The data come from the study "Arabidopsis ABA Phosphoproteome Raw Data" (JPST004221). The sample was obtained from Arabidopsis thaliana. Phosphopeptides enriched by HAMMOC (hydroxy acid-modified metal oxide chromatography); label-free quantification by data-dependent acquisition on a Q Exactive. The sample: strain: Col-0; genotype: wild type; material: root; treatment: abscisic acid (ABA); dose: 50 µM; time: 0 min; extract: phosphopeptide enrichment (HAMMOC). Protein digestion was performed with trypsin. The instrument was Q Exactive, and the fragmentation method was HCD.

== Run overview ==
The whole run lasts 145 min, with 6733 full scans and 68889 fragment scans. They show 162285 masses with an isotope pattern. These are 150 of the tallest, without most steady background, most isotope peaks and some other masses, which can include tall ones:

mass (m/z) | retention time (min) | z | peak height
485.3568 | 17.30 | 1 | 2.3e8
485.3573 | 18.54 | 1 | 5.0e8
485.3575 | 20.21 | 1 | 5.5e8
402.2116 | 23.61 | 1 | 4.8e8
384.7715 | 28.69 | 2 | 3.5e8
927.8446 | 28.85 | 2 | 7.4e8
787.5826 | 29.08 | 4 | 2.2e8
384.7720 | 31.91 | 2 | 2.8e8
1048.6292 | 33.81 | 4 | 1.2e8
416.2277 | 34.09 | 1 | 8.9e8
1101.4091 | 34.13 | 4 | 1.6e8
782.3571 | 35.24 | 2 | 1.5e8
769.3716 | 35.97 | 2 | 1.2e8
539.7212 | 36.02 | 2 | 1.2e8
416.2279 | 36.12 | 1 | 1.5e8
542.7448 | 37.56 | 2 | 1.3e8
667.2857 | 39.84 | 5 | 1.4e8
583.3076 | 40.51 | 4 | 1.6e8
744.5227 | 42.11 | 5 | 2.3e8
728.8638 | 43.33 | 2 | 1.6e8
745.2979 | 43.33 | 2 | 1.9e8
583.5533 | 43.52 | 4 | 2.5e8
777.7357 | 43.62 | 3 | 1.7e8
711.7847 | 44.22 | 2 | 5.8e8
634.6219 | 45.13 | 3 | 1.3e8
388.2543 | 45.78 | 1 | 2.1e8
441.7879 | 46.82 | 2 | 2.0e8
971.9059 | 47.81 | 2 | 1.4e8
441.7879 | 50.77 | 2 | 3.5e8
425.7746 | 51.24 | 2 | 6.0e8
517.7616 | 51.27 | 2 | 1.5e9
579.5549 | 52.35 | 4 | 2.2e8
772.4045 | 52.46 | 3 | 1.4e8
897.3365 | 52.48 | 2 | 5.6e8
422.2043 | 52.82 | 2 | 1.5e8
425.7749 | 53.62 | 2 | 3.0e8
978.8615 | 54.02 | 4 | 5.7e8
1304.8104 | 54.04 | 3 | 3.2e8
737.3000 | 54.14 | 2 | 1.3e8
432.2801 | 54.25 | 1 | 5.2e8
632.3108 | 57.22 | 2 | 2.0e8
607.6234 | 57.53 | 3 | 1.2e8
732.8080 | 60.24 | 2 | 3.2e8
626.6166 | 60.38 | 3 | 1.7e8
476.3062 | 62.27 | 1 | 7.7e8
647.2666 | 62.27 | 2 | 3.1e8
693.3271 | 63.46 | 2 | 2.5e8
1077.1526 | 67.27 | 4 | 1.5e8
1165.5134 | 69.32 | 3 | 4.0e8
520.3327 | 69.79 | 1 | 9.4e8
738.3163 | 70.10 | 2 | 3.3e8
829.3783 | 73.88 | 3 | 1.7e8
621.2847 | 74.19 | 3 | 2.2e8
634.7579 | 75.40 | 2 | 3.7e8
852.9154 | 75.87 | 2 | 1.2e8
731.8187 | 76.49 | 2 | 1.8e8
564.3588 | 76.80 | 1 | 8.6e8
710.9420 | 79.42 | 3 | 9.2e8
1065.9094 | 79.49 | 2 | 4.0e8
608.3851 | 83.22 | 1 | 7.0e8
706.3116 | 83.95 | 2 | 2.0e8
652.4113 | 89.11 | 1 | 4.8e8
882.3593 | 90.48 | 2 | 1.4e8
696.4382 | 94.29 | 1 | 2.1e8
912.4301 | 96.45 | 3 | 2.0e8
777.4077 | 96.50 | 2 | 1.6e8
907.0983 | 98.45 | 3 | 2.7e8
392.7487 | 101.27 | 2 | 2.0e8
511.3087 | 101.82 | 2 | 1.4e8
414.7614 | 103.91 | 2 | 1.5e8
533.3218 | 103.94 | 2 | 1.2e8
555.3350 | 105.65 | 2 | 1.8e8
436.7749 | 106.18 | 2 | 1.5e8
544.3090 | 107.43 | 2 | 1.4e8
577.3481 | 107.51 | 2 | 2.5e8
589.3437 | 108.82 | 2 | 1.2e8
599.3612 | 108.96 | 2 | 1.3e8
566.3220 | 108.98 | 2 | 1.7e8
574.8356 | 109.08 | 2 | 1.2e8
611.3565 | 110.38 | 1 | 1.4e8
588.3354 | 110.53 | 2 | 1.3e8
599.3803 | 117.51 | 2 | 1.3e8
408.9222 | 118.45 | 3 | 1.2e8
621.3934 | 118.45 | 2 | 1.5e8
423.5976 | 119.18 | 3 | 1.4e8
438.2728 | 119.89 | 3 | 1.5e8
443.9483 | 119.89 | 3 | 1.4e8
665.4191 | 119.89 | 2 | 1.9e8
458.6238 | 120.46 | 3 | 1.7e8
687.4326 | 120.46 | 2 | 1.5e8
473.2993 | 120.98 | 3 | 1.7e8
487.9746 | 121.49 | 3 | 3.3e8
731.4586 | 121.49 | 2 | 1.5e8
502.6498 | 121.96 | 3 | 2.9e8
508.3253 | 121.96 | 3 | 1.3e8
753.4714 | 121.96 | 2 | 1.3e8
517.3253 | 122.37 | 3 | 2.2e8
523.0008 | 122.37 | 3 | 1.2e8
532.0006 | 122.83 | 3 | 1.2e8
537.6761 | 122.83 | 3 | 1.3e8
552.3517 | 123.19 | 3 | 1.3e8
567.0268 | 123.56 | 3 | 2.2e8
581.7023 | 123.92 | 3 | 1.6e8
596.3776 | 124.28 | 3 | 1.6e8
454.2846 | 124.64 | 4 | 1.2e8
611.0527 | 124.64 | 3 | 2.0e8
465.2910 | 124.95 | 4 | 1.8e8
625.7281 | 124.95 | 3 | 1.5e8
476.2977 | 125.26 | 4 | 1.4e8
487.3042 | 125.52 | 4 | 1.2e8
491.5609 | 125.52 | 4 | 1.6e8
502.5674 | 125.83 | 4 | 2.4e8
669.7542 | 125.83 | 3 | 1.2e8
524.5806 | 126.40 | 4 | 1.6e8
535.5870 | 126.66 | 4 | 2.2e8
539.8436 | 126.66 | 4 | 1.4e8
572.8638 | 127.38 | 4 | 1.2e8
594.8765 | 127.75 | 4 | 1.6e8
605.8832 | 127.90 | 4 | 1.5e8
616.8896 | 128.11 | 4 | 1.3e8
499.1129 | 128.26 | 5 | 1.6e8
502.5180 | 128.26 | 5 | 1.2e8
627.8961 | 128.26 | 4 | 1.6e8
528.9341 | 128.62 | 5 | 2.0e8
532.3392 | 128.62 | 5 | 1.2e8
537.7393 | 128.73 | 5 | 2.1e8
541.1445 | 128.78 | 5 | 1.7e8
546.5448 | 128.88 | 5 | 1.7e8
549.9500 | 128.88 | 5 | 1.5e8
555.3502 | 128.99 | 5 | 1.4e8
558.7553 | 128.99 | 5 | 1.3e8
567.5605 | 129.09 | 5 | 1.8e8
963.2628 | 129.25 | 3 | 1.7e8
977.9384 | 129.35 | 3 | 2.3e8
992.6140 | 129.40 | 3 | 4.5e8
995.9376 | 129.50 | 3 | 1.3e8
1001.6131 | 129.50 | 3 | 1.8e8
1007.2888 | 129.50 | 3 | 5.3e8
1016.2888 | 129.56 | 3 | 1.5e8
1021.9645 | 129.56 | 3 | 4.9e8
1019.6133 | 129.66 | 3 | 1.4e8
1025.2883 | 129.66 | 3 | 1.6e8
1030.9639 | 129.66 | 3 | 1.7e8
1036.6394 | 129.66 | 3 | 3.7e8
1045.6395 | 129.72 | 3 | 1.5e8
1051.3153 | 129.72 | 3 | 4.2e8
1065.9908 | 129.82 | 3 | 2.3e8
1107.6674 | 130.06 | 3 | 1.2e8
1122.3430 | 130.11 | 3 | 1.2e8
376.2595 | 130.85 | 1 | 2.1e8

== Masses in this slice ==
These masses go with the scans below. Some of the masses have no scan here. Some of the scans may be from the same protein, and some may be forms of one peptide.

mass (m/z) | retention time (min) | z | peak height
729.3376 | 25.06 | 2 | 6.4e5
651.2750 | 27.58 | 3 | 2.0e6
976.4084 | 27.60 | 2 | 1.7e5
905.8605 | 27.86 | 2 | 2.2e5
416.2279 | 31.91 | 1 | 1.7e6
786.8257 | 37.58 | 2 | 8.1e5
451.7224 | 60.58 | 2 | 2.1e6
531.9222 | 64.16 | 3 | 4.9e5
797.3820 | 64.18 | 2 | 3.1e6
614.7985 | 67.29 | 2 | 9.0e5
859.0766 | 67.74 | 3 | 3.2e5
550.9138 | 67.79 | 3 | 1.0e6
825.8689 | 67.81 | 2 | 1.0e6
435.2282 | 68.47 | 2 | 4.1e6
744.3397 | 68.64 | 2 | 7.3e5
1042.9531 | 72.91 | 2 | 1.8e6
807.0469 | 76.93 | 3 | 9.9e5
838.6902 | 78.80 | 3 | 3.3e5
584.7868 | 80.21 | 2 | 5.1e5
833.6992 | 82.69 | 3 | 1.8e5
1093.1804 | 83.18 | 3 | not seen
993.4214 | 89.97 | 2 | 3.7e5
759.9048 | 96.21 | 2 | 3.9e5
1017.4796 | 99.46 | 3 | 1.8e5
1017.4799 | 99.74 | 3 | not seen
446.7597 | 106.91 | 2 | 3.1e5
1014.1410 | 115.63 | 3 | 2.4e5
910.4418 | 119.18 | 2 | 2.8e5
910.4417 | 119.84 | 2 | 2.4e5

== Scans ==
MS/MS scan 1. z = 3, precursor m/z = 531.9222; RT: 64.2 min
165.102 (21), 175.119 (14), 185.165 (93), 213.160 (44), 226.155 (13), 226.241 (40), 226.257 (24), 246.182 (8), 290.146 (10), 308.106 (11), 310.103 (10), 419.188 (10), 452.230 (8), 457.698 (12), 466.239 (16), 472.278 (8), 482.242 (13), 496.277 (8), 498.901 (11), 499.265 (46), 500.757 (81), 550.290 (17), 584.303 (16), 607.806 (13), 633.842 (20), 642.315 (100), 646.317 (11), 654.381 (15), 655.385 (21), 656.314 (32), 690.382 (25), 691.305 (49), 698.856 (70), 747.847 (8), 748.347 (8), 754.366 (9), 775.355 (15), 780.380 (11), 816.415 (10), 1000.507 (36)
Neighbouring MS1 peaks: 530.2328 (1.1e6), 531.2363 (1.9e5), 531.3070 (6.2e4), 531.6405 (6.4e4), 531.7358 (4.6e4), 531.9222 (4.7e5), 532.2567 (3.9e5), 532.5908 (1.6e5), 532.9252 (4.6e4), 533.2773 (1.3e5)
Explained peaks:
mz,ion
175.119,y1
290.146,y2
419.188,y3
646.317,y5
775.355,y6
452.230,y7^2
1000.507,y8
500.757,y8^2
550.290,y9^2
607.806,y10^2
747.847,y12^2
498.901,y12^3
213.160,b2
691.305,b6
642.315,y11-H3PO4^2
698.856,y12-H3PO4^2
496.277,b5-H3PO4
185.165,a2
499.265,prec-H3PO4^3
226.155,int. PK
748.347,y12^2 isotope
Candidate: VLS[+79.9663]DVPKENIEDR (99%)
Source protein: Calcium-dependent protein kinase 13 (CPK13, Q8W4I7)

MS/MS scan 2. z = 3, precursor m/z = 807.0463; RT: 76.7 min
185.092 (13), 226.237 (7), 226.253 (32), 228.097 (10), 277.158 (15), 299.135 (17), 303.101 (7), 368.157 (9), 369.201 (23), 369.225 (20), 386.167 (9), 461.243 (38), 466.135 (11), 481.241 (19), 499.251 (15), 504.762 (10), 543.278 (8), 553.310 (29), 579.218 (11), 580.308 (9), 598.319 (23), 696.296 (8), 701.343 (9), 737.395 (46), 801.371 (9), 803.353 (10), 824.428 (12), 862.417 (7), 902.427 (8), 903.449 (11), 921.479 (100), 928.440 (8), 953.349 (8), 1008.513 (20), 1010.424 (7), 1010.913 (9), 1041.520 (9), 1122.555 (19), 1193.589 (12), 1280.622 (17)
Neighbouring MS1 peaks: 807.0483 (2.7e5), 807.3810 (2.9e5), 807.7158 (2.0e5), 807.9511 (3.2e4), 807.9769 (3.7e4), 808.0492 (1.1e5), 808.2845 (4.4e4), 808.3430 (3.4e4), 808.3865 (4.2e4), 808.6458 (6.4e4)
Explained peaks:
mz,ion
369.225,y3
553.310,y5
277.158,y5^2
737.395,y7
369.201,y7^2
824.428,y8
921.479,y9
461.243,y9^2
1008.513,y10
504.762,y10^2
1122.555,y11
1193.589,y12
1280.622,y13
862.417,y17^2
696.296,b7
228.097,b3-H3PO4
299.135,b4-H3PO4
386.167,b5-H3PO4
466.135,b5-H2O
499.251,b6-H3PO4
579.218,b6-H2O
598.319,b7-H3PO4
928.440,b10-H3PO4
1041.520,b11-H3PO4
801.371,prec-NH3^3
185.092,int. SP
Candidate: SAS[+79.9663]ASIVSDQLSANSPSPSPSPPR (65%); or S[+79.9663]ASASIVSDQLSANSPSPSPSPPR (25%); or SASAS[+79.9663]IVSDQLSANSPSPSPSPPR (10%)
Too few site-determining ions to place the modification firmly.
Source protein: Transmembrane protein (At2g35658, B3H642)

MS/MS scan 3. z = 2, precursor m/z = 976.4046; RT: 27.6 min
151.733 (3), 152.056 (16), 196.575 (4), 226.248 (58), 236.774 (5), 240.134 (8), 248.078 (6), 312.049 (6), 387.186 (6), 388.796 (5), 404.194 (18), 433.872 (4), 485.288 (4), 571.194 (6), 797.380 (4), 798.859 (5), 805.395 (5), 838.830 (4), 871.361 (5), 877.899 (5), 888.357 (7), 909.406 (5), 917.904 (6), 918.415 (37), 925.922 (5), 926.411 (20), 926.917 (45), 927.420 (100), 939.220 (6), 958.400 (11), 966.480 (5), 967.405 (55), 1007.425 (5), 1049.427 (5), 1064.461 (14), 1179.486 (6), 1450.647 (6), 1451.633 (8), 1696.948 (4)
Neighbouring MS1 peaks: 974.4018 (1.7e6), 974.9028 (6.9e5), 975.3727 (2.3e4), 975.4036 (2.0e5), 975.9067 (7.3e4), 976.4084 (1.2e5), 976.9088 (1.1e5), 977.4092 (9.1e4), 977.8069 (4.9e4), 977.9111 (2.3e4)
Explained peaks:
mz,ion
404.194,y3
571.194,y4
1007.425,y8
1064.461,y9
1179.486,y10
387.186,b3
888.357,b7
966.480,y9-H3PO4
798.859,y14-H3PO4^2
838.830,y14-H2O^2
240.134,b2-H2O
1450.647,b13-H3PO4
927.420,prec-H3PO4^2
967.405,prec-H2O^2
Candidate: EKEEEQDGLSVHS[+79.9663]PC[+57.0215]K (85%)
Source protein: SNS1 (AXX17_At1g26830, A0A178W650)

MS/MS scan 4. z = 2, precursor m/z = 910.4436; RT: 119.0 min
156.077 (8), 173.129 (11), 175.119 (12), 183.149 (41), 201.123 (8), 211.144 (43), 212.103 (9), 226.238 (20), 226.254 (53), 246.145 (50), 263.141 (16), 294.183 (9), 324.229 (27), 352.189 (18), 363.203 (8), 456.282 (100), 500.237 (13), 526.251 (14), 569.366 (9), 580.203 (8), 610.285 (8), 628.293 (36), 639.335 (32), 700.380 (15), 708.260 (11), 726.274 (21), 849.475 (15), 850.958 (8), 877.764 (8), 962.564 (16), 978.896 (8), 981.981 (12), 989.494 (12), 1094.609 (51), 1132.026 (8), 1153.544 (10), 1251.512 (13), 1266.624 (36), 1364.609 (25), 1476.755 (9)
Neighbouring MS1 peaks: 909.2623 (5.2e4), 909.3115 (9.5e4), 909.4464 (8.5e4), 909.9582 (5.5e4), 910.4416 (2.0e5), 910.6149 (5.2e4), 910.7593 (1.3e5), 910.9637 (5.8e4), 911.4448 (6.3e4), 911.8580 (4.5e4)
Explained peaks:
mz,ion
246.145,y2
456.282,y4
569.366,y5
1094.609,y10
726.274,b6
1251.512,b11
1364.609,b12
500.237,b5-H3PO4
580.203,b5-H2O
628.293,b6-H3PO4
708.260,b6-H2O
1153.544,b11-H3PO4
1266.624,b12-H3PO4
1476.755,b14-H3PO4
183.149,int. LP-CO
211.144,int. LP
324.229,int. LLP
526.251,int. PEGEL
639.335,int. PEGELL
Candidate: TESS[+79.9663]LQPEGELLPIIN (45%); or TES[+79.9663]SLQPEGELLPIIN (35%); or T[+79.9663]ESSLQPEGELLPIIN (10%)
Too few site-determining ions to place the modification firmly.
Source protein: Calcium-dependent protein kinase 27 (CPK27, Q9ZSA4)

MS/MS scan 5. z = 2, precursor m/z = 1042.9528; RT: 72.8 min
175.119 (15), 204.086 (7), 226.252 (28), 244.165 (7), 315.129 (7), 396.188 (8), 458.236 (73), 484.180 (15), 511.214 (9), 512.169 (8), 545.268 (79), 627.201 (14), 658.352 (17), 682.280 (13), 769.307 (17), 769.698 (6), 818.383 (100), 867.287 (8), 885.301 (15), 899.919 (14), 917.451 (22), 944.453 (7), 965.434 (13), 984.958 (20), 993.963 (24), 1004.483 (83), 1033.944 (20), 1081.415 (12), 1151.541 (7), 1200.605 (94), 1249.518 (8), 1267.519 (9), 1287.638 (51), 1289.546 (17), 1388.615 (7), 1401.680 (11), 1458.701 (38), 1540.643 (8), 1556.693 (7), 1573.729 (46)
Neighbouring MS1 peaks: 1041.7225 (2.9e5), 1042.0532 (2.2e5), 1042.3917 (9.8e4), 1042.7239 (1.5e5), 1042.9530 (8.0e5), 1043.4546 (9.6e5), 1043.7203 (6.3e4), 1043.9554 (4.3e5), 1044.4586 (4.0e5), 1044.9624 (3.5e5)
Explained peaks:
mz,ion
175.119,y1
458.236,y4
545.268,y5
658.352,y6
818.383,y7
917.451,y8
1004.483,y9
1200.605,y11
1287.638,y12
1401.680,y13
1458.701,y14
1573.729,y15
627.201,b6
885.301,b9
1081.415,b11
1267.519,b13
1540.643,b15
1556.693,y15-NH3
899.919,y18-H3PO4^2
315.129,b4-H3PO4
867.287,b9-H2O
1249.518,b13-H2O
993.963,prec-H3PO4^2
1033.944,prec-H2O^2
Candidate: STS[+79.9663]GVDGNSPVSVC[+57.0215]ISPGER (85%); or S[+79.9663]TSGVDGNSPVSVC[+57.0215]ISPGER (10%); or ST[+79.9663]SGVDGNSPVSVC[+57.0215]ISPGER (5%)
Too few site-determining ions to place the modification firmly.
Source protein: RING-type E3 ubiquitin transferase (AT9943_LOCUS9476, A0A7G2EGB7)

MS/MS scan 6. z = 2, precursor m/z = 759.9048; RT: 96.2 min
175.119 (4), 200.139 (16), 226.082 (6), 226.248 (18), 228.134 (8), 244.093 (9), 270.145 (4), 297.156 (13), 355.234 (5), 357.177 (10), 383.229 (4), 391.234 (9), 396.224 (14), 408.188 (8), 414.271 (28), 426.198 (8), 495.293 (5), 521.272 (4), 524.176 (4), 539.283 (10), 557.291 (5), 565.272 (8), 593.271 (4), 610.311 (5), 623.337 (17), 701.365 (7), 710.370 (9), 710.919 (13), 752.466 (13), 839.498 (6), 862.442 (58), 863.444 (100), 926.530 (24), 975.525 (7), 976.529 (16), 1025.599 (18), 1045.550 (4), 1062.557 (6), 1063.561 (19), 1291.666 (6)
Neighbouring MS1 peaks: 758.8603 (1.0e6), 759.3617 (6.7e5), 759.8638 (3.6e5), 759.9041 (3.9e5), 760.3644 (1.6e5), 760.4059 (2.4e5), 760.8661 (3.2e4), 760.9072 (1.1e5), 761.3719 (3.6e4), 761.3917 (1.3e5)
Explained peaks:
mz,ion
414.271,y4
752.466,y7
839.498,y8
926.530,y9
1025.599,y10
1291.666,y12
228.134,b2
593.271,b5
297.156,b3-H3PO4
396.224,b4-H3PO4
495.293,b5-H3PO4
200.139,a2
565.272,a5
Candidate: NIS[+79.9663]VVSSPQIPGLK (90%)
Source protein: Elongator complex protein 4 (ELP4, Q9C778)

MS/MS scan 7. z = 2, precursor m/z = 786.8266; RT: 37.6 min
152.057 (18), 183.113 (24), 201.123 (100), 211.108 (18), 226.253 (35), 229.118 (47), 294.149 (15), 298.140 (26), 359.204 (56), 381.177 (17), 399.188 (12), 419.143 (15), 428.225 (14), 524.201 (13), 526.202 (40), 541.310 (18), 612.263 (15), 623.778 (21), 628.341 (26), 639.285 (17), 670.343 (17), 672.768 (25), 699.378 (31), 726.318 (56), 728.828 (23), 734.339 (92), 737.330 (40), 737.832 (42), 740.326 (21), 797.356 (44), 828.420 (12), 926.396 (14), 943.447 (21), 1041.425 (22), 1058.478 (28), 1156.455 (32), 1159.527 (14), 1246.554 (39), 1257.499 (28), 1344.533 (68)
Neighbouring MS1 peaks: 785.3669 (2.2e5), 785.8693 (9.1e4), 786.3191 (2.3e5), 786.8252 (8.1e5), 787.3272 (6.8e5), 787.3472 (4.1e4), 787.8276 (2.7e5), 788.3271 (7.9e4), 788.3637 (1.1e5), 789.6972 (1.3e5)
Explained peaks:
mz,ion
359.204,y3
526.202,y4
639.285,y5
726.318,y6
797.356,y7
926.396,y8
1041.425,y9
1156.455,y10
1257.499,y11
1344.533,y12
672.768,y12^2
229.118,b2
428.225,y4-H3PO4
541.310,y5-H3PO4
628.341,y6-H3PO4
699.378,y7-H3PO4
828.420,y8-H3PO4
943.447,y9-H3PO4
1058.478,y10-H3PO4
1159.527,y11-H3PO4
1246.554,y12-H3PO4
623.778,y12-H3PO4^2
211.108,b2-H2O
298.140,b3-H2O
201.123,a2
737.832,prec-H3PO4^2
419.143,int. STDD
Candidate: EVSTDDEASLS[+79.9663]PSR (95%)
Source protein: TORTIFOLIA1-like protein 4 (TOR1L4, Q93ZH1)

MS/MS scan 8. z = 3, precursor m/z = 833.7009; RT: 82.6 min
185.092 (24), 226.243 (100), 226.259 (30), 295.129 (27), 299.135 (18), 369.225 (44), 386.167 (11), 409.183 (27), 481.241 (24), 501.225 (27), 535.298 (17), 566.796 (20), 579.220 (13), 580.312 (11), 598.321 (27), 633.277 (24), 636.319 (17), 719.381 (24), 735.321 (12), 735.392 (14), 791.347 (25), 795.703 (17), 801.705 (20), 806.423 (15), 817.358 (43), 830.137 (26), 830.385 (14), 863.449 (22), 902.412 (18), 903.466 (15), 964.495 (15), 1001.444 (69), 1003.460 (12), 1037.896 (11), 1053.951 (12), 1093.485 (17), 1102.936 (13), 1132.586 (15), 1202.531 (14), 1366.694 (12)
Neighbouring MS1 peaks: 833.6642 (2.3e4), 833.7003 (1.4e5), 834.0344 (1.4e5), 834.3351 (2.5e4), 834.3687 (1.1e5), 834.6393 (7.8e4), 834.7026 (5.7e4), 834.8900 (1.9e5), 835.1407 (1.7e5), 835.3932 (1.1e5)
Explained peaks:
mz,ion
369.225,y3
633.277,y5
817.358,y7
409.183,y7^2
1001.444,y9
501.225,y9^2
1202.531,y11
902.412,y17^2
535.298,y5-H3PO4
719.381,y7-H3PO4
806.423,y8-H3PO4
903.466,y9-H3PO4
299.135,b4-H3PO4
386.167,b5-H3PO4
579.220,b6-H2O
598.321,b7-H3PO4
185.092,int. SP
Candidate: S[+79.9663]ASASIVSDQLSANSPSPSPS[+79.9663]PPR (40%); or SAS[+79.9663]ASIVSDQLSANSPSPSPS[+79.9663]PPR (35%); or SASAS[+79.9663]IVSDQLSANSPSPSPS[+79.9663]PPR (10%)
Too few site-determining ions to place the modification firmly.
Source protein: Transmembrane protein (At2g35658, B3H642)

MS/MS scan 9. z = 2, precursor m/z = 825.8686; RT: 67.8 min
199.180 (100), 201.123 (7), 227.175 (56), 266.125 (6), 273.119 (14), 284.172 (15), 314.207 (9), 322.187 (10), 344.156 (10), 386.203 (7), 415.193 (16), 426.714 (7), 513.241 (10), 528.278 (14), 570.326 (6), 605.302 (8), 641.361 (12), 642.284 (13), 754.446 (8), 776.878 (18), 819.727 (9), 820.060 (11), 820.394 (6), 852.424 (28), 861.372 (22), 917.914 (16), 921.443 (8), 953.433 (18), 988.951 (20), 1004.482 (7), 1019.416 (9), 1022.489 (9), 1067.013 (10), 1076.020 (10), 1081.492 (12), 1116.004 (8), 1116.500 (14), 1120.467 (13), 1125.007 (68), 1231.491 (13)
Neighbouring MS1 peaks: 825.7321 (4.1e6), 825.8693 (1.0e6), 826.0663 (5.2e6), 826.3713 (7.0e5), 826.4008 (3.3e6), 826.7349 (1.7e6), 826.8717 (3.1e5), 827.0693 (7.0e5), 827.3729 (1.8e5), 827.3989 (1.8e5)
Explained peaks:
mz,ion
322.187,y2
605.302,y5
266.125,b2
776.878,prec-H3PO4^2
Candidate: HQS[+79.9663]LSDANIPADFR (40%); or HQSLS[+79.9663]DANIPADFR (20%)
Too few site-determining ions to place the modification firmly.
Source protein: U-box domain-containing protein 16 (PUB16, Q9LZW3), if the peptide is right

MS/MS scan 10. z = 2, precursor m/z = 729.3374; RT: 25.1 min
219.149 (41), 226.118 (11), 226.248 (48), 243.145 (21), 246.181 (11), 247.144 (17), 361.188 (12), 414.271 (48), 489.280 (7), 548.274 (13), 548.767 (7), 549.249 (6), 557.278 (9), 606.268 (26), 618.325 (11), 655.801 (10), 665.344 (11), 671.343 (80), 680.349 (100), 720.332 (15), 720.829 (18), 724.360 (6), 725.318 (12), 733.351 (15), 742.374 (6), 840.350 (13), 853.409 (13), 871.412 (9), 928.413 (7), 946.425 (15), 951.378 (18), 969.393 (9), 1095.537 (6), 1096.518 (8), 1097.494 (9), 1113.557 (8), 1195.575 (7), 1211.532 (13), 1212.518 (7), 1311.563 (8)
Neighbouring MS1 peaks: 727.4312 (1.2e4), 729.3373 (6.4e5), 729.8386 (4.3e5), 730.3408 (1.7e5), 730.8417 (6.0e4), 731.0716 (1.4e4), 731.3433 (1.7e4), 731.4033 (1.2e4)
Explained peaks:
mz,ion
246.181,y2
414.271,y4
725.318,y7
840.350,y8
969.393,y9
1097.494,y10
549.249,y10^2
1211.532,y11
606.268,y11^2
655.801,y12^2
247.144,b2
361.188,b3
489.280,b4
618.325,b5
733.351,b6
1311.563,b12
742.374,y8-H3PO4
871.412,y9-H3PO4
951.378,y9-H2O
1113.557,y11-H3PO4
557.278,y11-H3PO4^2
946.425,b9-H3PO4
219.149,a2
680.349,prec-H3PO4^2
720.332,prec-H2O^2
720.829,prec-NH3^2
243.145,int. NK
Candidate: FVNKEDGSS[+79.9663]PAVK (90%); or FVNKEDGS[+79.9663]SPAVK (10%)
Too few site-determining ions to place the modification firmly.
Source protein: RING-type E3 ubiquitin transferase (AT9943_LOCUS9476, A0A7G2EGB7)

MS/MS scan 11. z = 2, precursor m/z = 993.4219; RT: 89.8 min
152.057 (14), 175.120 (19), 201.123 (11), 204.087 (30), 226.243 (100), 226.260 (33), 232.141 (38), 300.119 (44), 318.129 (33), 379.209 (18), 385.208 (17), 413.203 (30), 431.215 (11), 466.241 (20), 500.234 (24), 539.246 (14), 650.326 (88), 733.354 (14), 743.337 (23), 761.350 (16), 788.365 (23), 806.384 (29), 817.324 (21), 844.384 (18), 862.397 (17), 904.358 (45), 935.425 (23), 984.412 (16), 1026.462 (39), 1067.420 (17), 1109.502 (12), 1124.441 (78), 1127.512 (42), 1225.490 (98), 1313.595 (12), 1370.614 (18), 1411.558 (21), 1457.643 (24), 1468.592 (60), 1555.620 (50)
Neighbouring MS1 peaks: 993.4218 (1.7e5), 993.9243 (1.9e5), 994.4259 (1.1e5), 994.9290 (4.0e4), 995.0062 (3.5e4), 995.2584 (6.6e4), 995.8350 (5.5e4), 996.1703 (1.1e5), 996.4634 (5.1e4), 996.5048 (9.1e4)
Explained peaks:
mz,ion
175.120,y1
232.141,y2
379.209,y3
466.241,y4
650.326,y6
817.324,y7
904.358,y8
1067.420,y9
1124.441,y10
1225.490,y11
1411.558,y12
1468.592,y13
1555.620,y14
318.129,b3
431.215,b4
761.350,b7
862.397,b8
806.384,y8-H3PO4
1026.462,y10-H3PO4
1127.512,y11-H3PO4
1313.595,y12-H3PO4
1370.614,y13-H3PO4
1457.643,y14-H3PO4
300.119,b3-H2O
413.203,b4-H2O
500.234,b5-H2O
743.337,b7-H2O
844.384,b8-H2O
733.354,a7
984.412,prec-H2O^2
201.123,int. LS
Candidate: ESTLSGWTGYSS[+79.9663]PSSFGR (98%)
Source protein: Calmodulin-binding receptor-like cytoplasmic kinase 1 (CRCK1, Q9FIL7)

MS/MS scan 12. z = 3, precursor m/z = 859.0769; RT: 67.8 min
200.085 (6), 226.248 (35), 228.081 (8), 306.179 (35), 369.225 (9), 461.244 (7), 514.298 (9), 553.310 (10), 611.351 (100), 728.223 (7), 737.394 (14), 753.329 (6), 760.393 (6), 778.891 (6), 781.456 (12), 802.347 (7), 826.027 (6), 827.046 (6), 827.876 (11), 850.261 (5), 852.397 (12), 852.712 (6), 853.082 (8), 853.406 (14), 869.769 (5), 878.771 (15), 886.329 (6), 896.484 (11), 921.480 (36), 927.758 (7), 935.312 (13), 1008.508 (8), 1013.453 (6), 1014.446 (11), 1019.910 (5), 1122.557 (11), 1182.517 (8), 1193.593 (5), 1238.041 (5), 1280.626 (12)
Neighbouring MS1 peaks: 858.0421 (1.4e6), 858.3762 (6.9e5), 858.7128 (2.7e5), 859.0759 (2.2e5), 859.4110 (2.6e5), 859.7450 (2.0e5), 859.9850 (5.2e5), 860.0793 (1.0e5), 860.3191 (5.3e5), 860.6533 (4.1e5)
Explained peaks:
mz,ion
369.225,y3
553.310,y5
737.394,y7
921.480,y9
461.244,y9^2
1008.508,y10
1122.557,y11
1193.593,y12
1280.626,y13
753.329,b7
852.397,b8
1182.517,b11
827.876,b16^2
778.891,b16-H3PO4^2
853.082,prec-H2O^3
853.406,prec-NH3^3
Candidate: RSAS[+79.9663]ASIVSDQLSANSPSPSPSPPR (30%); or RSASAS[+79.9663]IVSDQLSANSPSPSPSPPR (30%); or RS[+79.9663]ASASIVSDQLSANSPSPSPSPPR (25%)
Too few site-determining ions to place the modification firmly.
Source protein: Transmembrane protein (At2g35658, B3H642)

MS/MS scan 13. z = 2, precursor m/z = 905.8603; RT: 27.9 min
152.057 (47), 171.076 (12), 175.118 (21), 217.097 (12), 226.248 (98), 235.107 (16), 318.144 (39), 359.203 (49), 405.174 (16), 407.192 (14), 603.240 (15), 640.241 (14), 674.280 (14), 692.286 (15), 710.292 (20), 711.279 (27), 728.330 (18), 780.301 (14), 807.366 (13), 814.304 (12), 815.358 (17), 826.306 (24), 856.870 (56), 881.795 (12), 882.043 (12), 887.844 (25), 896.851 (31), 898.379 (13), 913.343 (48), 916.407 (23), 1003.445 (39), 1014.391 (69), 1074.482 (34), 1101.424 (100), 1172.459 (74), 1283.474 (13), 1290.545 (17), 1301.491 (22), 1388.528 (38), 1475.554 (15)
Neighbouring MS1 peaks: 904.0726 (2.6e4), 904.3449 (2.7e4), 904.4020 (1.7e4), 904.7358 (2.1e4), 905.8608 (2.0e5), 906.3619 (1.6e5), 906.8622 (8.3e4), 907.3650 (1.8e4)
Explained peaks:
mz,ion
175.118,y1
359.203,y3
640.241,y5
711.279,y6
826.306,y7
913.343,y8
1014.391,y9
1101.424,y10
1172.459,y11
1301.491,y12
1388.528,y13
1475.554,y14
235.107,b2
710.292,b7
898.379,b9
728.330,y7-H3PO4
815.358,y8-H3PO4
916.407,y9-H3PO4
1003.445,y10-H3PO4
1074.482,y11-H3PO4
1283.474,y12-H2O
1290.545,y13-H3PO4
780.301,y15-NH3^2
217.097,b2-H2O
318.144,b3-H2O
405.174,b4-H2O
692.286,b7-H2O
856.870,prec-H3PO4^2
896.851,prec-H2O^2
Candidate: FSTSSEASTSDANS[+79.9663]PSR (98%)
Source protein: RING-type E3 ubiquitin transferase (AT9943_LOCUS9476, A0A7G2EGB7)

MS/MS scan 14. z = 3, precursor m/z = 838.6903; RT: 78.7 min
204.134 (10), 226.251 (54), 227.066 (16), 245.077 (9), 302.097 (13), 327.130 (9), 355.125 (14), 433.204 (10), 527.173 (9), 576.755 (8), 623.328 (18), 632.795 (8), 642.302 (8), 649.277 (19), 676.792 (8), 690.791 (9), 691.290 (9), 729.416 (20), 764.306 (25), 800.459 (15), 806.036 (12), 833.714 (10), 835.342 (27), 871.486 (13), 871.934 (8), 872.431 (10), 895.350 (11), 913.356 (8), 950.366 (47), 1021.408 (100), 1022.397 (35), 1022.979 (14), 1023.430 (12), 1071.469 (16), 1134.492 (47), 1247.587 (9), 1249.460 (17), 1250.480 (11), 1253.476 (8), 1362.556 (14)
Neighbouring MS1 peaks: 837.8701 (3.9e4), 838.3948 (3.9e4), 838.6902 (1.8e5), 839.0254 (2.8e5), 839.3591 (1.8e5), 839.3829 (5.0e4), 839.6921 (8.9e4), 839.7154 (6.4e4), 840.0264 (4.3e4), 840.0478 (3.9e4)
Explained peaks:
mz,ion
204.134,y2
433.204,y4
649.277,y6
764.306,y7
835.342,y8
950.366,y9
1021.408,y10
1134.492,y11
1247.587,y12
1071.469,y20^2
245.077,b2
302.097,b3
690.791,b13^2
871.934,y17-H3PO4^2
227.066,b2-H2O
355.125,b4-H2O
527.173,b6-H2O
913.356,b10-H3PO4
1362.556,b13-H2O
806.036,prec-H3PO4^3
691.290,b13^2 isotope
872.431,y17-H3PO4^2 isotope
Candidate: EDGAGDEGS[+79.9663]IKQIIADADTDNDGK (99%)
Source protein: Calcium-dependent protein kinase 27 (CPK27, Q9ZSA4)

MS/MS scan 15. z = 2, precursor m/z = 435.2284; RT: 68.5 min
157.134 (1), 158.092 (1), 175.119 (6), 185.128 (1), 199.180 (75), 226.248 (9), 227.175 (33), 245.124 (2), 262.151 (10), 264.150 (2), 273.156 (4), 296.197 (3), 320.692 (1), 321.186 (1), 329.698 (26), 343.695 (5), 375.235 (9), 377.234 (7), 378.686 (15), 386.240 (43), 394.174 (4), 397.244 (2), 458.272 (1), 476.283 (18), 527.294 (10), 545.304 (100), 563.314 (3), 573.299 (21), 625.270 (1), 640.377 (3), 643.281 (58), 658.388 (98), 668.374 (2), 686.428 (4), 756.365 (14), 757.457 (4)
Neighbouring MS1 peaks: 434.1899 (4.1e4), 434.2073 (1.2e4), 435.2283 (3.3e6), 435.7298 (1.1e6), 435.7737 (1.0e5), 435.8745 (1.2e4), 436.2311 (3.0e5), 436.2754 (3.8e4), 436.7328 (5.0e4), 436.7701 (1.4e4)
Explained peaks:
mz,ion
175.119,y1
262.151,y2
375.235,y3
476.283,y4
643.281,y5
756.365,y6
378.686,y6^2
227.175,b2
394.174,b3
158.092,y1-NH3
245.124,y2-NH3
458.272,y4-H2O
545.304,y5-H3PO4
625.270,y5-H2O
273.156,y5-H3PO4^2
658.388,y6-H3PO4
329.698,y6-H3PO4^2
296.197,b3-H3PO4
397.244,b4-H3PO4
199.180,a2
386.240,prec-H3PO4^2
Candidate: ILS[+79.9663]TLSR (98%)
Source protein: Soluble inorganic pyrophosphatase 3 (PPA3, O82793)

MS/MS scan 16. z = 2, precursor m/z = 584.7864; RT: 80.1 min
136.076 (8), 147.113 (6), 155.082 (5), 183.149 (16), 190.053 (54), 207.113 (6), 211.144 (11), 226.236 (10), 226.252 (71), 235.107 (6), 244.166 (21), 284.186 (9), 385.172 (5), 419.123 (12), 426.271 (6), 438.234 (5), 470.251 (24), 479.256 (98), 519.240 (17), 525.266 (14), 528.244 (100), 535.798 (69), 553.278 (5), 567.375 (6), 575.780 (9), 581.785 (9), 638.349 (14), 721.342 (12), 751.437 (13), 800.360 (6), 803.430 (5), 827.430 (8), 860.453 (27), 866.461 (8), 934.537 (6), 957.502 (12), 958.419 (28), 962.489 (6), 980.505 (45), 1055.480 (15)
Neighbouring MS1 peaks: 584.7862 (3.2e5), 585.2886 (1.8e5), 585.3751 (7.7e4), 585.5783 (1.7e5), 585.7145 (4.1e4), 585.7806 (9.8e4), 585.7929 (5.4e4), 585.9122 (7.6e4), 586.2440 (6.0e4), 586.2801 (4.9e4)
Explained peaks:
mz,ion
147.113,y1
244.166,y2
800.360,y6
1055.480,y9
528.244,y9^2
211.144,b2
426.271,y4-H3PO4
803.430,y7-H3PO4
860.453,y8-H3PO4
957.502,y9-H3PO4
479.256,y9-H3PO4^2
519.240,y9-H2O^2
827.430,b8-H3PO4
183.149,a2
535.798,prec-H3PO4^2
575.780,prec-H2O^2
155.082,int. PG
385.172,int. PGTE
Candidate: LPGTEFLS[+79.9663]PK (99%)
Source protein: TORTIFOLIA1-like protein 4 (TOR1L4, Q93ZH1)

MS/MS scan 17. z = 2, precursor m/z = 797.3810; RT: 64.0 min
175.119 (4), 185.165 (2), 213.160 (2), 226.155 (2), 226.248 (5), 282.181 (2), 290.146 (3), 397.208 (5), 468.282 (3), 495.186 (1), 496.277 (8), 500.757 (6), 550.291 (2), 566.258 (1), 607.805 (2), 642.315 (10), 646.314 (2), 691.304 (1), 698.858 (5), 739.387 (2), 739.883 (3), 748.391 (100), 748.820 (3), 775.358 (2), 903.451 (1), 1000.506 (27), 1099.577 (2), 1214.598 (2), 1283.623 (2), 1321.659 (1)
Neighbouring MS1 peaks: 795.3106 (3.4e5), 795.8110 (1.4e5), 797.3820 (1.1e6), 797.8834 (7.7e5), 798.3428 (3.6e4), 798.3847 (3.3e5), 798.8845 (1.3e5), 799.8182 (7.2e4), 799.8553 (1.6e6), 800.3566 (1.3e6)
The same neutral mass as scan 1, at another charge and at about the same time. Shared peaks include that scan's y1, y2, y5, y6, y8, y8^2, y9^2 and y10^2.
Explained peaks:
mz,ion
175.119,y1
290.146,y2
646.314,y5
775.358,y6
903.451,y7
1000.506,y8
500.757,y8^2
1099.577,y9
550.291,y9^2
1214.598,y10
607.805,y10^2
213.160,b2
495.186,b4
691.304,b6
1283.623,y11-H3PO4
642.315,y11-H3PO4^2
698.858,y12-H3PO4^2
282.181,b3-H3PO4
397.208,b4-H3PO4
496.277,b5-H3PO4
1321.659,b12-H3PO4
185.165,a2
748.391,prec-H3PO4^2
226.155,int. PK
Candidate: VLS[+79.9663]DVPKENIEDR (99%)
Source protein: Calcium-dependent protein kinase 13 (CPK13, Q8W4I7)

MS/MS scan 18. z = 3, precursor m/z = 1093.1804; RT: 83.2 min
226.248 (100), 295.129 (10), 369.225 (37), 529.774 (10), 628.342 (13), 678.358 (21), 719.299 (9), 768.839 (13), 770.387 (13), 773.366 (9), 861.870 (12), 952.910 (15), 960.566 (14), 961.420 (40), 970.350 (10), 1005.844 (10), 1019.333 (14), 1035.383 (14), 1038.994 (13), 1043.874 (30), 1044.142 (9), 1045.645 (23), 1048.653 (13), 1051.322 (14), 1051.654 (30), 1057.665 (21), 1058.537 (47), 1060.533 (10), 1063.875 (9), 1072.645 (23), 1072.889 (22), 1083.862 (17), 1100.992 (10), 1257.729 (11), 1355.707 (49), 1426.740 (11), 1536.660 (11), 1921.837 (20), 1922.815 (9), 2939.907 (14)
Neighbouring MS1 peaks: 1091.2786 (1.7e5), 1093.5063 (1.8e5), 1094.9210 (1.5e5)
Explained peaks: none
Candidate: unidentified

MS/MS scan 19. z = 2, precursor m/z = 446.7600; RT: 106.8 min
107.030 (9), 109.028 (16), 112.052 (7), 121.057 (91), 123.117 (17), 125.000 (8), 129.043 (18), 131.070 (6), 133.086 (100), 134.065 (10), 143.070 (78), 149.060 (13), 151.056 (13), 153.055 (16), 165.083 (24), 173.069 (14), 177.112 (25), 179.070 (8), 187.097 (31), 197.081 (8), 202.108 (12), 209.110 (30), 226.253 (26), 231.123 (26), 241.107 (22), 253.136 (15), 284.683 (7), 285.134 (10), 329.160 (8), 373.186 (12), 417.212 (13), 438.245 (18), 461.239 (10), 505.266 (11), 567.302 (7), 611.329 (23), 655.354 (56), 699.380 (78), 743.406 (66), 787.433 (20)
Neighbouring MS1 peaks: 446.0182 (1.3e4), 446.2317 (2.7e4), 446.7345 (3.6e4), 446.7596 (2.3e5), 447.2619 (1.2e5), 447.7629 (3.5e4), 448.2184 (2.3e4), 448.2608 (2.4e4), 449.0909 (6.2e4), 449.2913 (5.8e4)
Explained peaks: none
Candidate: unassigned

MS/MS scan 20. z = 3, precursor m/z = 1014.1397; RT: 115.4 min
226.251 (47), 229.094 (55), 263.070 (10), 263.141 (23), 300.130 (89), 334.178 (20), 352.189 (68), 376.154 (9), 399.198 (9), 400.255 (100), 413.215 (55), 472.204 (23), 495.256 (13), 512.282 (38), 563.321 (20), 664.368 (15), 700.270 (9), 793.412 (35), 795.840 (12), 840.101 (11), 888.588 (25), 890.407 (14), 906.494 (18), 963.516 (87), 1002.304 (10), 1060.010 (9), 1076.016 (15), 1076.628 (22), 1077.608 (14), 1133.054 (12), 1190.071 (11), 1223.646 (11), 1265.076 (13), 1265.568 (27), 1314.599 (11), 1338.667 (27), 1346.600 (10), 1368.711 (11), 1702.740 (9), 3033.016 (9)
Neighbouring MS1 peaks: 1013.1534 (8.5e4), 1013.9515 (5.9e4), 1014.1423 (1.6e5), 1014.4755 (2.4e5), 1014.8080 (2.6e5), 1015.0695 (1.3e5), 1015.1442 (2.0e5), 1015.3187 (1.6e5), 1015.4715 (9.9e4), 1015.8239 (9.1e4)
Explained peaks:
mz,ion
400.255,y4
563.321,y5
664.368,y6
793.412,y7
906.494,y8
963.516,y9
1223.646,y11
1338.667,y12
1076.016,y19^2
1265.076,y22^2
1314.599,y23^2
229.094,b2
300.130,b3
413.215,b4
512.282,b5
890.407,b8
1702.740,b15
495.256,b5-NH3
263.070,int. DM[+15.9949]
376.154,int. IDM[+15.9949]
472.204,int. DNEI
1265.568,y22^2 isotope
Candidate: NNAIVC[+47.9847]NIGHFDNEIDM[+15.9949]LGLETYPGVK (85%)
Source protein: Adenosylhomocysteinase 1 (SAHH1, O23255) (or a close relative)

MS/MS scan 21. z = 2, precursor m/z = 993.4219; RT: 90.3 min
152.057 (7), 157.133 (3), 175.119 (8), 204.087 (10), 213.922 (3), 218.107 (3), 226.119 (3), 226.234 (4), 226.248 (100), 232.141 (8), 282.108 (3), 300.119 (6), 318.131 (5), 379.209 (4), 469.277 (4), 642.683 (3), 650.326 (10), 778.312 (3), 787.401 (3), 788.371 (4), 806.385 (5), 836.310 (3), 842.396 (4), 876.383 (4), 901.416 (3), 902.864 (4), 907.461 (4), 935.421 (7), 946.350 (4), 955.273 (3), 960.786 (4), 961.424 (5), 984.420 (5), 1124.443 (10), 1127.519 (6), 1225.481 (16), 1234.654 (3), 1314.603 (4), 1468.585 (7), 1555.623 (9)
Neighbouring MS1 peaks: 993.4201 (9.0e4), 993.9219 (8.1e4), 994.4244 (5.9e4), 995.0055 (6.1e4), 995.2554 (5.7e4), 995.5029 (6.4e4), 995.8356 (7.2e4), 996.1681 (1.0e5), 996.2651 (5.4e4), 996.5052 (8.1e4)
Same precursor as scan 11 and at about the same time. Shared peaks include scan 11's y1, y2, y3, y6, y10, y11, y13 and y14.
Explained peaks:
mz,ion
175.119,y1
232.141,y2
379.209,y3
650.326,y6
1124.443,y10
1225.481,y11
1468.585,y13
1555.623,y14
778.312,y14^2
318.131,b3
806.385,y8-H3PO4
1127.519,y11-H3PO4
876.383,y16-H2O^2
300.119,b3-H2O
984.420,prec-H2O^2
Candidate: ESTLSGWTGYSS[+79.9663]PSSFGR (75%); or ESTLSGWTGYS[+79.9663]SPSSFGR (20%)
Too few site-determining ions to place the modification firmly.
Source protein: Calmodulin-binding receptor-like cytoplasmic kinase 1 (CRCK1, Q9FIL7)

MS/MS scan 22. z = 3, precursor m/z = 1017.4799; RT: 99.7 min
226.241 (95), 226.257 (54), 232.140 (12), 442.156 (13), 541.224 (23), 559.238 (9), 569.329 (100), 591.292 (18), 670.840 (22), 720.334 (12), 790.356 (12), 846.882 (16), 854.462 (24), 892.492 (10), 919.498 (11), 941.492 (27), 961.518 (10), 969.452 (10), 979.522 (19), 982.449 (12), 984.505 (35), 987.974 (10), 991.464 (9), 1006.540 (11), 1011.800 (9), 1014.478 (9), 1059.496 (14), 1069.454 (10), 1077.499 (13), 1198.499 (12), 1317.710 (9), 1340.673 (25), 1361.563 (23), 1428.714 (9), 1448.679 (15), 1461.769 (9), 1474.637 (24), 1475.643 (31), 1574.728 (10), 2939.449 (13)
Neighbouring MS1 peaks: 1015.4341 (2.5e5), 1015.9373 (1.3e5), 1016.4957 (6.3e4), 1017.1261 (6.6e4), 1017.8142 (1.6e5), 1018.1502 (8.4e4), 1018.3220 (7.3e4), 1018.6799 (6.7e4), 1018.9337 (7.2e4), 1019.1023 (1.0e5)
Explained peaks:
mz,ion
569.329,y5
854.462,y8
941.492,y9
1340.673,y13
670.840,y13^2
790.356,b7
1077.499,b10
892.492,b9-H3PO4
979.522,b10-H3PO4
1059.496,b10-H2O
1011.800,prec-NH3^3
Candidate: FPAS[+79.9663]PPISLSPSSSSTSPSSQSPSTPPDLK (55%)
Source protein: TORTIFOLIA1-like protein 4 (TOR1L4, Q93ZH1), if the peptide is right

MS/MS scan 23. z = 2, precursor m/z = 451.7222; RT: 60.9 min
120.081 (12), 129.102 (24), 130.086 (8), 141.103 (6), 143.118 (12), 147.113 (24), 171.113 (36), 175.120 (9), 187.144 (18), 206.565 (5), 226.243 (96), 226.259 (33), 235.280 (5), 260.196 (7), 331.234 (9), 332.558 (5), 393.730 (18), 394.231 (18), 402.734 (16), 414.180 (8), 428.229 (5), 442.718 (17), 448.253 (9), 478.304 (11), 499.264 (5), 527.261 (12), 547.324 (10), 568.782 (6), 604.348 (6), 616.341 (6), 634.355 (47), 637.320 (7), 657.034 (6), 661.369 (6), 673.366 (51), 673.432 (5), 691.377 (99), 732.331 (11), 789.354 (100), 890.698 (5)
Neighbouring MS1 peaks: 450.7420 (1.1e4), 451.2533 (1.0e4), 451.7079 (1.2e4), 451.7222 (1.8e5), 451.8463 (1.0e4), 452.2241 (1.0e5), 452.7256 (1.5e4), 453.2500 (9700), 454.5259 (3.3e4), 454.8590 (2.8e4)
Explained peaks:
mz,ion
147.113,y1
260.196,y2
331.234,y3
478.304,y4
732.331,y6
789.354,y7
171.113,b2
129.102,y1-H2O
130.086,y1-NH3
547.324,y5-H3PO4
634.355,y6-H3PO4
691.377,y7-H3PO4
143.118,a2
402.734,prec-H3PO4^2
442.718,prec-H2O^2
120.081,F immonium
Candidate: IGSS[+79.9663]FALK (90%); or IGS[+79.9663]SFALK (5%)
Too few site-determining ions to place the modification firmly.
Source protein: Anamorsin homolog (At5g18400, Q8L7Z3)

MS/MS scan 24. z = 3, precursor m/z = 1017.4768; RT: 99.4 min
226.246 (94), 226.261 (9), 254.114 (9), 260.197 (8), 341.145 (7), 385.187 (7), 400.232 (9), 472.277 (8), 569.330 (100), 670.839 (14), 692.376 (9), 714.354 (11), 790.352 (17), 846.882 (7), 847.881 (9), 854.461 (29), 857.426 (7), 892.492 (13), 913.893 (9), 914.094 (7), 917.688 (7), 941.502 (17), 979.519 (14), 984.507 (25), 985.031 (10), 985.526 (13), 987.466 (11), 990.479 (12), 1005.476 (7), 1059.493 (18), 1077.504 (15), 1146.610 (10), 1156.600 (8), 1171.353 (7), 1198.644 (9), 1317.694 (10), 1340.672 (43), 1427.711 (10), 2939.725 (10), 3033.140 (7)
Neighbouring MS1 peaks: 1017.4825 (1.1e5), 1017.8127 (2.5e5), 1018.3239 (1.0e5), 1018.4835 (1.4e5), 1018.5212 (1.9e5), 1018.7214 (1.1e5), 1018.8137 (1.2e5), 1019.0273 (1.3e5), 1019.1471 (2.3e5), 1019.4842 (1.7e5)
Explained peaks:
mz,ion
260.197,y2
472.277,y4
569.330,y5
854.461,y8
941.502,y9
1156.600,y11
1340.672,y13
670.839,y13^2
1427.711,y14
714.354,y14^2
987.466,y20^2
790.352,b7
990.479,b9
1077.504,b10
385.187,b4-H3PO4
692.376,b7-H3PO4
892.492,b9-H3PO4
979.519,b10-H3PO4
1059.493,b10-H2O
Candidate: FPAS[+79.9663]PPISLSPSSSSTSPSSQSPSTPPDLK (85%)
Source protein: TORTIFOLIA1-like protein 4 (TOR1L4, Q93ZH1)

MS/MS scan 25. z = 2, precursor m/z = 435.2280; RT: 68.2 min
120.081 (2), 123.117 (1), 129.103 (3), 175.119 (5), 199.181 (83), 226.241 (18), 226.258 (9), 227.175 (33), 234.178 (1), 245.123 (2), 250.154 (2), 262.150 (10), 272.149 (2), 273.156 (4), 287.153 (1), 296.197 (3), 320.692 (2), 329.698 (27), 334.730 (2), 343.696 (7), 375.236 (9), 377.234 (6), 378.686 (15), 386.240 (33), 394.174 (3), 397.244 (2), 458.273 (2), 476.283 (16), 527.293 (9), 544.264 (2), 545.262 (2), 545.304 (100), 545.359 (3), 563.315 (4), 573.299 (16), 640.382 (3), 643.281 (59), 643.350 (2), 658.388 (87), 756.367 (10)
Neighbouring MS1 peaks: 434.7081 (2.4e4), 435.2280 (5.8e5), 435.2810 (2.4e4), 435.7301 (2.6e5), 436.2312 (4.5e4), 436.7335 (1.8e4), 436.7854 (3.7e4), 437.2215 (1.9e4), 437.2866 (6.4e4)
Same precursor as scan 15 and at about the same time. Shared peaks include scan 15's b3, y1, y2, y3, y4, y5, y6 and y6^2.
Explained peaks:
mz,ion
175.119,y1
262.150,y2
375.236,y3
476.283,y4
643.281,y5
756.367,y6
378.686,y6^2
227.175,b2
394.174,b3
245.123,y2-NH3
458.273,y4-H2O
545.304,y5-H3PO4
273.156,y5-H3PO4^2
658.388,y6-H3PO4
329.698,y6-H3PO4^2
296.197,b3-H3PO4
397.244,b4-H3PO4
199.181,a2
386.240,prec-H3PO4^2
Candidate: ILS[+79.9663]TLSR (95%)
Source protein: Soluble inorganic pyrophosphatase 3 (PPA3, O82793)

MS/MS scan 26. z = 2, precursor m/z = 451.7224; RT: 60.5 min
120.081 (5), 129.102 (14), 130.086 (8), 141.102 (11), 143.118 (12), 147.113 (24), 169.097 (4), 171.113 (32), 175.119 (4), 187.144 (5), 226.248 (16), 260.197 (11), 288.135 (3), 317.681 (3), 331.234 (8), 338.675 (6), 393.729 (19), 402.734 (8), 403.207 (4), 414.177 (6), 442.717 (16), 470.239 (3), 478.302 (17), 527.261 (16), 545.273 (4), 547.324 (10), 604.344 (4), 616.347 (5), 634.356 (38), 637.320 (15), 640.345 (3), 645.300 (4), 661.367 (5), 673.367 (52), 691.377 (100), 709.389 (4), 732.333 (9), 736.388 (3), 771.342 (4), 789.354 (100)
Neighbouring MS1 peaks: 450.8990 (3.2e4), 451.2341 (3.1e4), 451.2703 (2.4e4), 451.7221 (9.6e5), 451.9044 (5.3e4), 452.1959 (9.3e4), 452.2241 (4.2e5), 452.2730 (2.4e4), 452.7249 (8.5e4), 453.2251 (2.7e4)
Same precursor as scan 23 and at about the same time. The peaks in common include scan 23's b2, y1, y2, y3, y4, y6 and y7.
Explained peaks:
mz,ion
147.113,y1
260.197,y2
331.234,y3
478.302,y4
645.300,y5
732.333,y6
789.354,y7
171.113,b2
129.102,y1-H2O
130.086,y1-NH3
547.324,y5-H3PO4
634.356,y6-H3PO4
317.681,y6-H3PO4^2
691.377,y7-H3PO4
771.342,y7-H2O
545.273,b6-H3PO4
143.118,a2
402.734,prec-H3PO4^2
442.717,prec-H2O^2
120.081,F immonium
Candidate: IGSS[+79.9663]FALK (99%)
Source protein: Anamorsin homolog (At5g18400, Q8L7Z3)

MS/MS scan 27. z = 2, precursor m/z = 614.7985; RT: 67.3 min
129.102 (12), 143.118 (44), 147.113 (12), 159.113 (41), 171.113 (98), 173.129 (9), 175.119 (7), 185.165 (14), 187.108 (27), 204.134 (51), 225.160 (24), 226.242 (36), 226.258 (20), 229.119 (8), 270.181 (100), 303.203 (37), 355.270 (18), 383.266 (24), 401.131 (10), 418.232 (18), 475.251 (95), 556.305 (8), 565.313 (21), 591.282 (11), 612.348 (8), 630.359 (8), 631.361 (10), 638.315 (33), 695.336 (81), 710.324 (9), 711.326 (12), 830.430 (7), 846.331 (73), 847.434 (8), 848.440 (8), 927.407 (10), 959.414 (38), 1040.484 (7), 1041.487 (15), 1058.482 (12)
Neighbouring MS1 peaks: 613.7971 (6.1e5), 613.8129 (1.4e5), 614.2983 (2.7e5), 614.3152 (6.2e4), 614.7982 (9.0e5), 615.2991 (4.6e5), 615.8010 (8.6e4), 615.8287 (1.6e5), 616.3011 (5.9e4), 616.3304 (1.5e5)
Explained peaks:
mz,ion
147.113,y1
204.134,y2
303.203,y3
418.232,y4
475.251,y5
638.315,y6
695.336,y7
846.331,y8
959.414,y9
1058.482,y10
171.113,b2
270.181,b3
383.266,b4
591.282,b6
129.102,y1-H2O
187.108,y2-NH3
143.118,a2
355.270,a4
Candidate: VAVIC[+47.9847]GYGDVGK (90%)
Source protein: Adenosylhomocysteinase 1 (SAHH1, O23255) (or a close relative)

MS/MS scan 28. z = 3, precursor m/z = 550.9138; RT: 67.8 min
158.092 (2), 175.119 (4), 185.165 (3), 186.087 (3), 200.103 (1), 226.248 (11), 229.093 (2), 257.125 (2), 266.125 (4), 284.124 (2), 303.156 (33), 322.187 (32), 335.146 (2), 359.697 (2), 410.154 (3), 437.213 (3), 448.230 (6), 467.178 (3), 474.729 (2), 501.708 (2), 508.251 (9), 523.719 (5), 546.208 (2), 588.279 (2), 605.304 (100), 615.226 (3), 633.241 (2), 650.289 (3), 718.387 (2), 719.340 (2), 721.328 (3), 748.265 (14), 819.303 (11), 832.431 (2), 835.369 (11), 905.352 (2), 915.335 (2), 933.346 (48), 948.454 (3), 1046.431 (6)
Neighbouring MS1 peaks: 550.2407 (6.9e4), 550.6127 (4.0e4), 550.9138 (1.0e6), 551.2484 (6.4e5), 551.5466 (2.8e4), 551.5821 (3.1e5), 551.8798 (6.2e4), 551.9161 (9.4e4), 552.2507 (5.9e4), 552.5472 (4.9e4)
Explained peaks:
mz,ion
175.119,y1
322.187,y2
437.213,y3
508.251,y4
605.304,y5
303.156,y5^2
718.387,y6
359.697,y6^2
832.431,y7
266.125,b2
546.208,b4
633.241,b5
748.265,b6
819.303,b7
410.154,b7^2
933.346,b8
467.178,b8^2
1046.431,b9
523.719,b9^2
158.092,y1-NH3
588.279,y5-NH3
335.146,b3-H3PO4
448.230,b4-H3PO4
615.226,b5-H2O
650.289,b6-H3PO4
721.328,b7-H3PO4
835.369,b8-H3PO4
915.335,b8-H2O
948.454,b9-H3PO4
474.729,b9-H3PO4^2
905.352,a8
186.087,int. AN
284.124,int. PAD
Candidate: HQS[+79.9663]LSDANIPADFR (98%)
Source protein: U-box domain-containing protein 16 (PUB16, Q9LZW3)

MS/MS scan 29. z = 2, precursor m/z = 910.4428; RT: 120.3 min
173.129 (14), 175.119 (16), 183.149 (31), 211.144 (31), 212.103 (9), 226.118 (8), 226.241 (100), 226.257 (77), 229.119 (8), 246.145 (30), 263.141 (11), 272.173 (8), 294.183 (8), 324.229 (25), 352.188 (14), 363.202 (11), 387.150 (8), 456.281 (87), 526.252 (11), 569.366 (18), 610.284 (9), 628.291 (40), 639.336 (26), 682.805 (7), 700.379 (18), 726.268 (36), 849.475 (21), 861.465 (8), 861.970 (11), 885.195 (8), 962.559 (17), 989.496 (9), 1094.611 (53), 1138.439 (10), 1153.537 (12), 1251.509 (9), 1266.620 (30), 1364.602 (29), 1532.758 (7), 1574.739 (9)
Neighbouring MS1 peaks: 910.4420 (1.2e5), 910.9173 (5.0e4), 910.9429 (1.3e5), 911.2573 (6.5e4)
Explained peaks:
mz,ion
246.145,y2
456.281,y4
569.366,y5
1094.611,y10
726.268,b6
1138.439,b10
1251.509,b11
1364.602,b12
1574.739,b14
229.119,y2-NH3
387.150,b4-H3PO4
628.291,b6-H3PO4
1153.537,b11-H3PO4
1266.620,b12-H3PO4
183.149,int. LP-CO
211.144,int. LP
226.118,int. QP
324.229,int. LLP
526.252,int. PEGEL
639.336,int. PEGELL
Candidate: TESS[+79.9663]LQPEGELLPIIN (50%); or TES[+79.9663]SLQPEGELLPIIN (20%); or T[+79.9663]ESSLQPEGELLPIIN (15%)
Too few site-determining ions to place the modification firmly.
Source protein: Calcium-dependent protein kinase 27 (CPK27, Q9ZSA4)

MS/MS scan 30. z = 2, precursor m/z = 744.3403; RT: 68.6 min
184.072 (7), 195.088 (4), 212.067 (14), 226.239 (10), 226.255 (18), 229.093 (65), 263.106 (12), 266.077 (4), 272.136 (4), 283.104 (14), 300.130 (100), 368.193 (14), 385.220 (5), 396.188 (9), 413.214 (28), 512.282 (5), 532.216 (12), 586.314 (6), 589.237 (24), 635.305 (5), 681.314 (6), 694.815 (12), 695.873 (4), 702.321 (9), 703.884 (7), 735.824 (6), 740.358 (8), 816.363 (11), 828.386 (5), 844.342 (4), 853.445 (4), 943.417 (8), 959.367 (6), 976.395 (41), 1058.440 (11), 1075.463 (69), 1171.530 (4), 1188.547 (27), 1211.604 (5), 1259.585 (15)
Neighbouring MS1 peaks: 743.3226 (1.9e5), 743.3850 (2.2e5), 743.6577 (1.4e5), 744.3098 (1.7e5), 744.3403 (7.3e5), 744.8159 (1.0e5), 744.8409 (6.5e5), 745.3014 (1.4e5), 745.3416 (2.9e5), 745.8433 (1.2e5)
Relative to scan 20, the neutral mass is about 1552.73 Da lighter. The peaks in common include that scan's b2, b3, b4 and b5.
Explained peaks:
mz,ion
532.216,y4
589.237,y5
702.321,y6
816.363,y7
976.395,y8
1075.463,y9
1188.547,y10
1259.585,y11
229.093,b2
300.130,b3
413.214,b4
512.282,b5
959.367,y8-NH3
1058.440,y9-NH3
1171.530,y10-NH3
212.067,b2-NH3
283.104,b3-NH3
396.188,b4-NH3
272.136,a3
385.220,a4
735.824,prec-NH3^2
195.088,int. GH
Candidate: NNAIVC[+57.0215]NIGHFDN (99%)
Source protein: Adenosylhomocysteinase 1 (SAHH1, O23255) (or a close relative)

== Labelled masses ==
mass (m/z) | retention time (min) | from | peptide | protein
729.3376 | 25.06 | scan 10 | FVNKEDGSS[+79.9663]PAVK (site uncertain) | RING-type E3 ubiquitin transferase (A0A7G2EGB7)
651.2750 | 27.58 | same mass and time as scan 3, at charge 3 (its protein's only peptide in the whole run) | EKEEEQDGLSVHS[+79.9663]PC[+57.0215]K | SNS1 (A0A178W650) (rests on one peptide)
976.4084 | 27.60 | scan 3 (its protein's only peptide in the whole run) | EKEEEQDGLSVHS[+79.9663]PC[+57.0215]K | SNS1 (A0A178W650) (rests on one peptide)
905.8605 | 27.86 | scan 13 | FSTSSEASTSDANS[+79.9663]PSR | RING-type E3 ubiquitin transferase (A0A7G2EGB7)
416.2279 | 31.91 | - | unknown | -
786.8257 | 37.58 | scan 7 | EVSTDDEASLS[+79.9663]PSR | TOR1L4
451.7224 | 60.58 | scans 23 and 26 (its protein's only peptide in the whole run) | IGSS[+79.9663]FALK | At5g18400 (rests on one peptide)
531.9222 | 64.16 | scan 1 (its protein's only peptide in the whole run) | VLS[+79.9663]DVPKENIEDR | CPK13 (rests on one peptide)
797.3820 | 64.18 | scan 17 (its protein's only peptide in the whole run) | VLS[+79.9663]DVPKENIEDR | CPK13 (rests on one peptide)
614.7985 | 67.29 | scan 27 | VAVIC[+47.9847]GYGDVGK | SAHH1 (or a close relative)
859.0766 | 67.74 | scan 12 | RSAS[+79.9663]ASIVSDQLSANSPSPSPSPPR (site uncertain) | Transmembrane protein (B3H642)
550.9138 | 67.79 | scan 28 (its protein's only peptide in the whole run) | HQS[+79.9663]LSDANIPADFR | PUB16 (rests on one peptide)
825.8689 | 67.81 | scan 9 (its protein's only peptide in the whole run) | HQS[+79.9663]LSDANIPADFR (only a guess) | PUB16, if the peptide is right (rests on one peptide)
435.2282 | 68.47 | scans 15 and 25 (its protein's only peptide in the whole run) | ILS[+79.9663]TLSR | PPA3 (rests on one peptide)
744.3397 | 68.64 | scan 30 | NNAIVC[+57.0215]NIGHFDN | SAHH1 (or a close relative)
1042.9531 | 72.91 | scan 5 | STS[+79.9663]GVDGNSPVSVC[+57.0215]ISPGER (site uncertain) | RING-type E3 ubiquitin transferase (A0A7G2EGB7)
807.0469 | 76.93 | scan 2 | SAS[+79.9663]ASIVSDQLSANSPSPSPSPPR (site uncertain) | Transmembrane protein (B3H642)
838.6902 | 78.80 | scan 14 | EDGAGDEGS[+79.9663]IKQIIADADTDNDGK | CPK27
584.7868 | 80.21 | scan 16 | LPGTEFLS[+79.9663]PK | TOR1L4
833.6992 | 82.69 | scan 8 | S[+79.9663]ASASIVSDQLSANSPSPSPS[+79.9663]PPR (site uncertain) | Transmembrane protein (B3H642)
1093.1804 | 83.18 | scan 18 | unknown | -
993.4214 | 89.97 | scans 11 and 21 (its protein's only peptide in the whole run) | ESTLSGWTGYSS[+79.9663]PSSFGR | CRCK1 (rests on one peptide)
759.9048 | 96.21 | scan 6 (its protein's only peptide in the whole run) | NIS[+79.9663]VVSSPQIPGLK | ELP4 (rests on one peptide)
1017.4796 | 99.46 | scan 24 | FPAS[+79.9663]PPISLSPSSSSTSPSSQSPSTPPDLK | TOR1L4
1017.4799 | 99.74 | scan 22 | FPAS[+79.9663]PPISLSPSSSSTSPSSQSPSTPPDLK (uncertain) | TOR1L4, if the peptide is right
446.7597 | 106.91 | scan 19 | unknown | -
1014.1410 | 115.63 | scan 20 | NNAIVC[+47.9847]NIGHFDNEIDM[+15.9949]LGLETYPGVK | SAHH1 (or a close relative)
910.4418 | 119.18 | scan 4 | TESS[+79.9663]LQPEGELLPIIN (site uncertain) | CPK27
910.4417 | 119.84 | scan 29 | TESS[+79.9663]LQPEGELLPIIN (site uncertain) | CPK27

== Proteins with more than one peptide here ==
- Scans 2, 8 and 12: 2 peptides of Transmembrane protein (At2g35658, B3H642). These scans cover residues 3-27 of its 104 residues.
- Scans 4, 14 and 29: 2 peptides of Calcium-dependent protein kinase 27 (CPK27, Q9ZSA4). These scans cover residues 435-458 and 470-485 of its 485 residues.
- Scans 5, 10 and 13: 3 peptides of RING-type E3 ubiquitin transferase (AT9943_LOCUS9476, A0A7G2EGB7). These scans cover residues 960-996 and 1495-1507 of its 2238 residues.
- Scans 7, 16 and 24: 3 peptides of TORTIFOLIA1-like protein 4 (TOR1L4, Q93ZH1). These scans cover residues 7-36, 304-317 and 549-558 of its 625 residues. Scan 22 may belong here too.
- Scans 20, 27 and 30: 3 peptides of Adenosylhomocysteinase 1 (SAHH1, O23255). These scans cover residues 264-275 and 341-367 of its 485 residues. Each could also come from a close relative.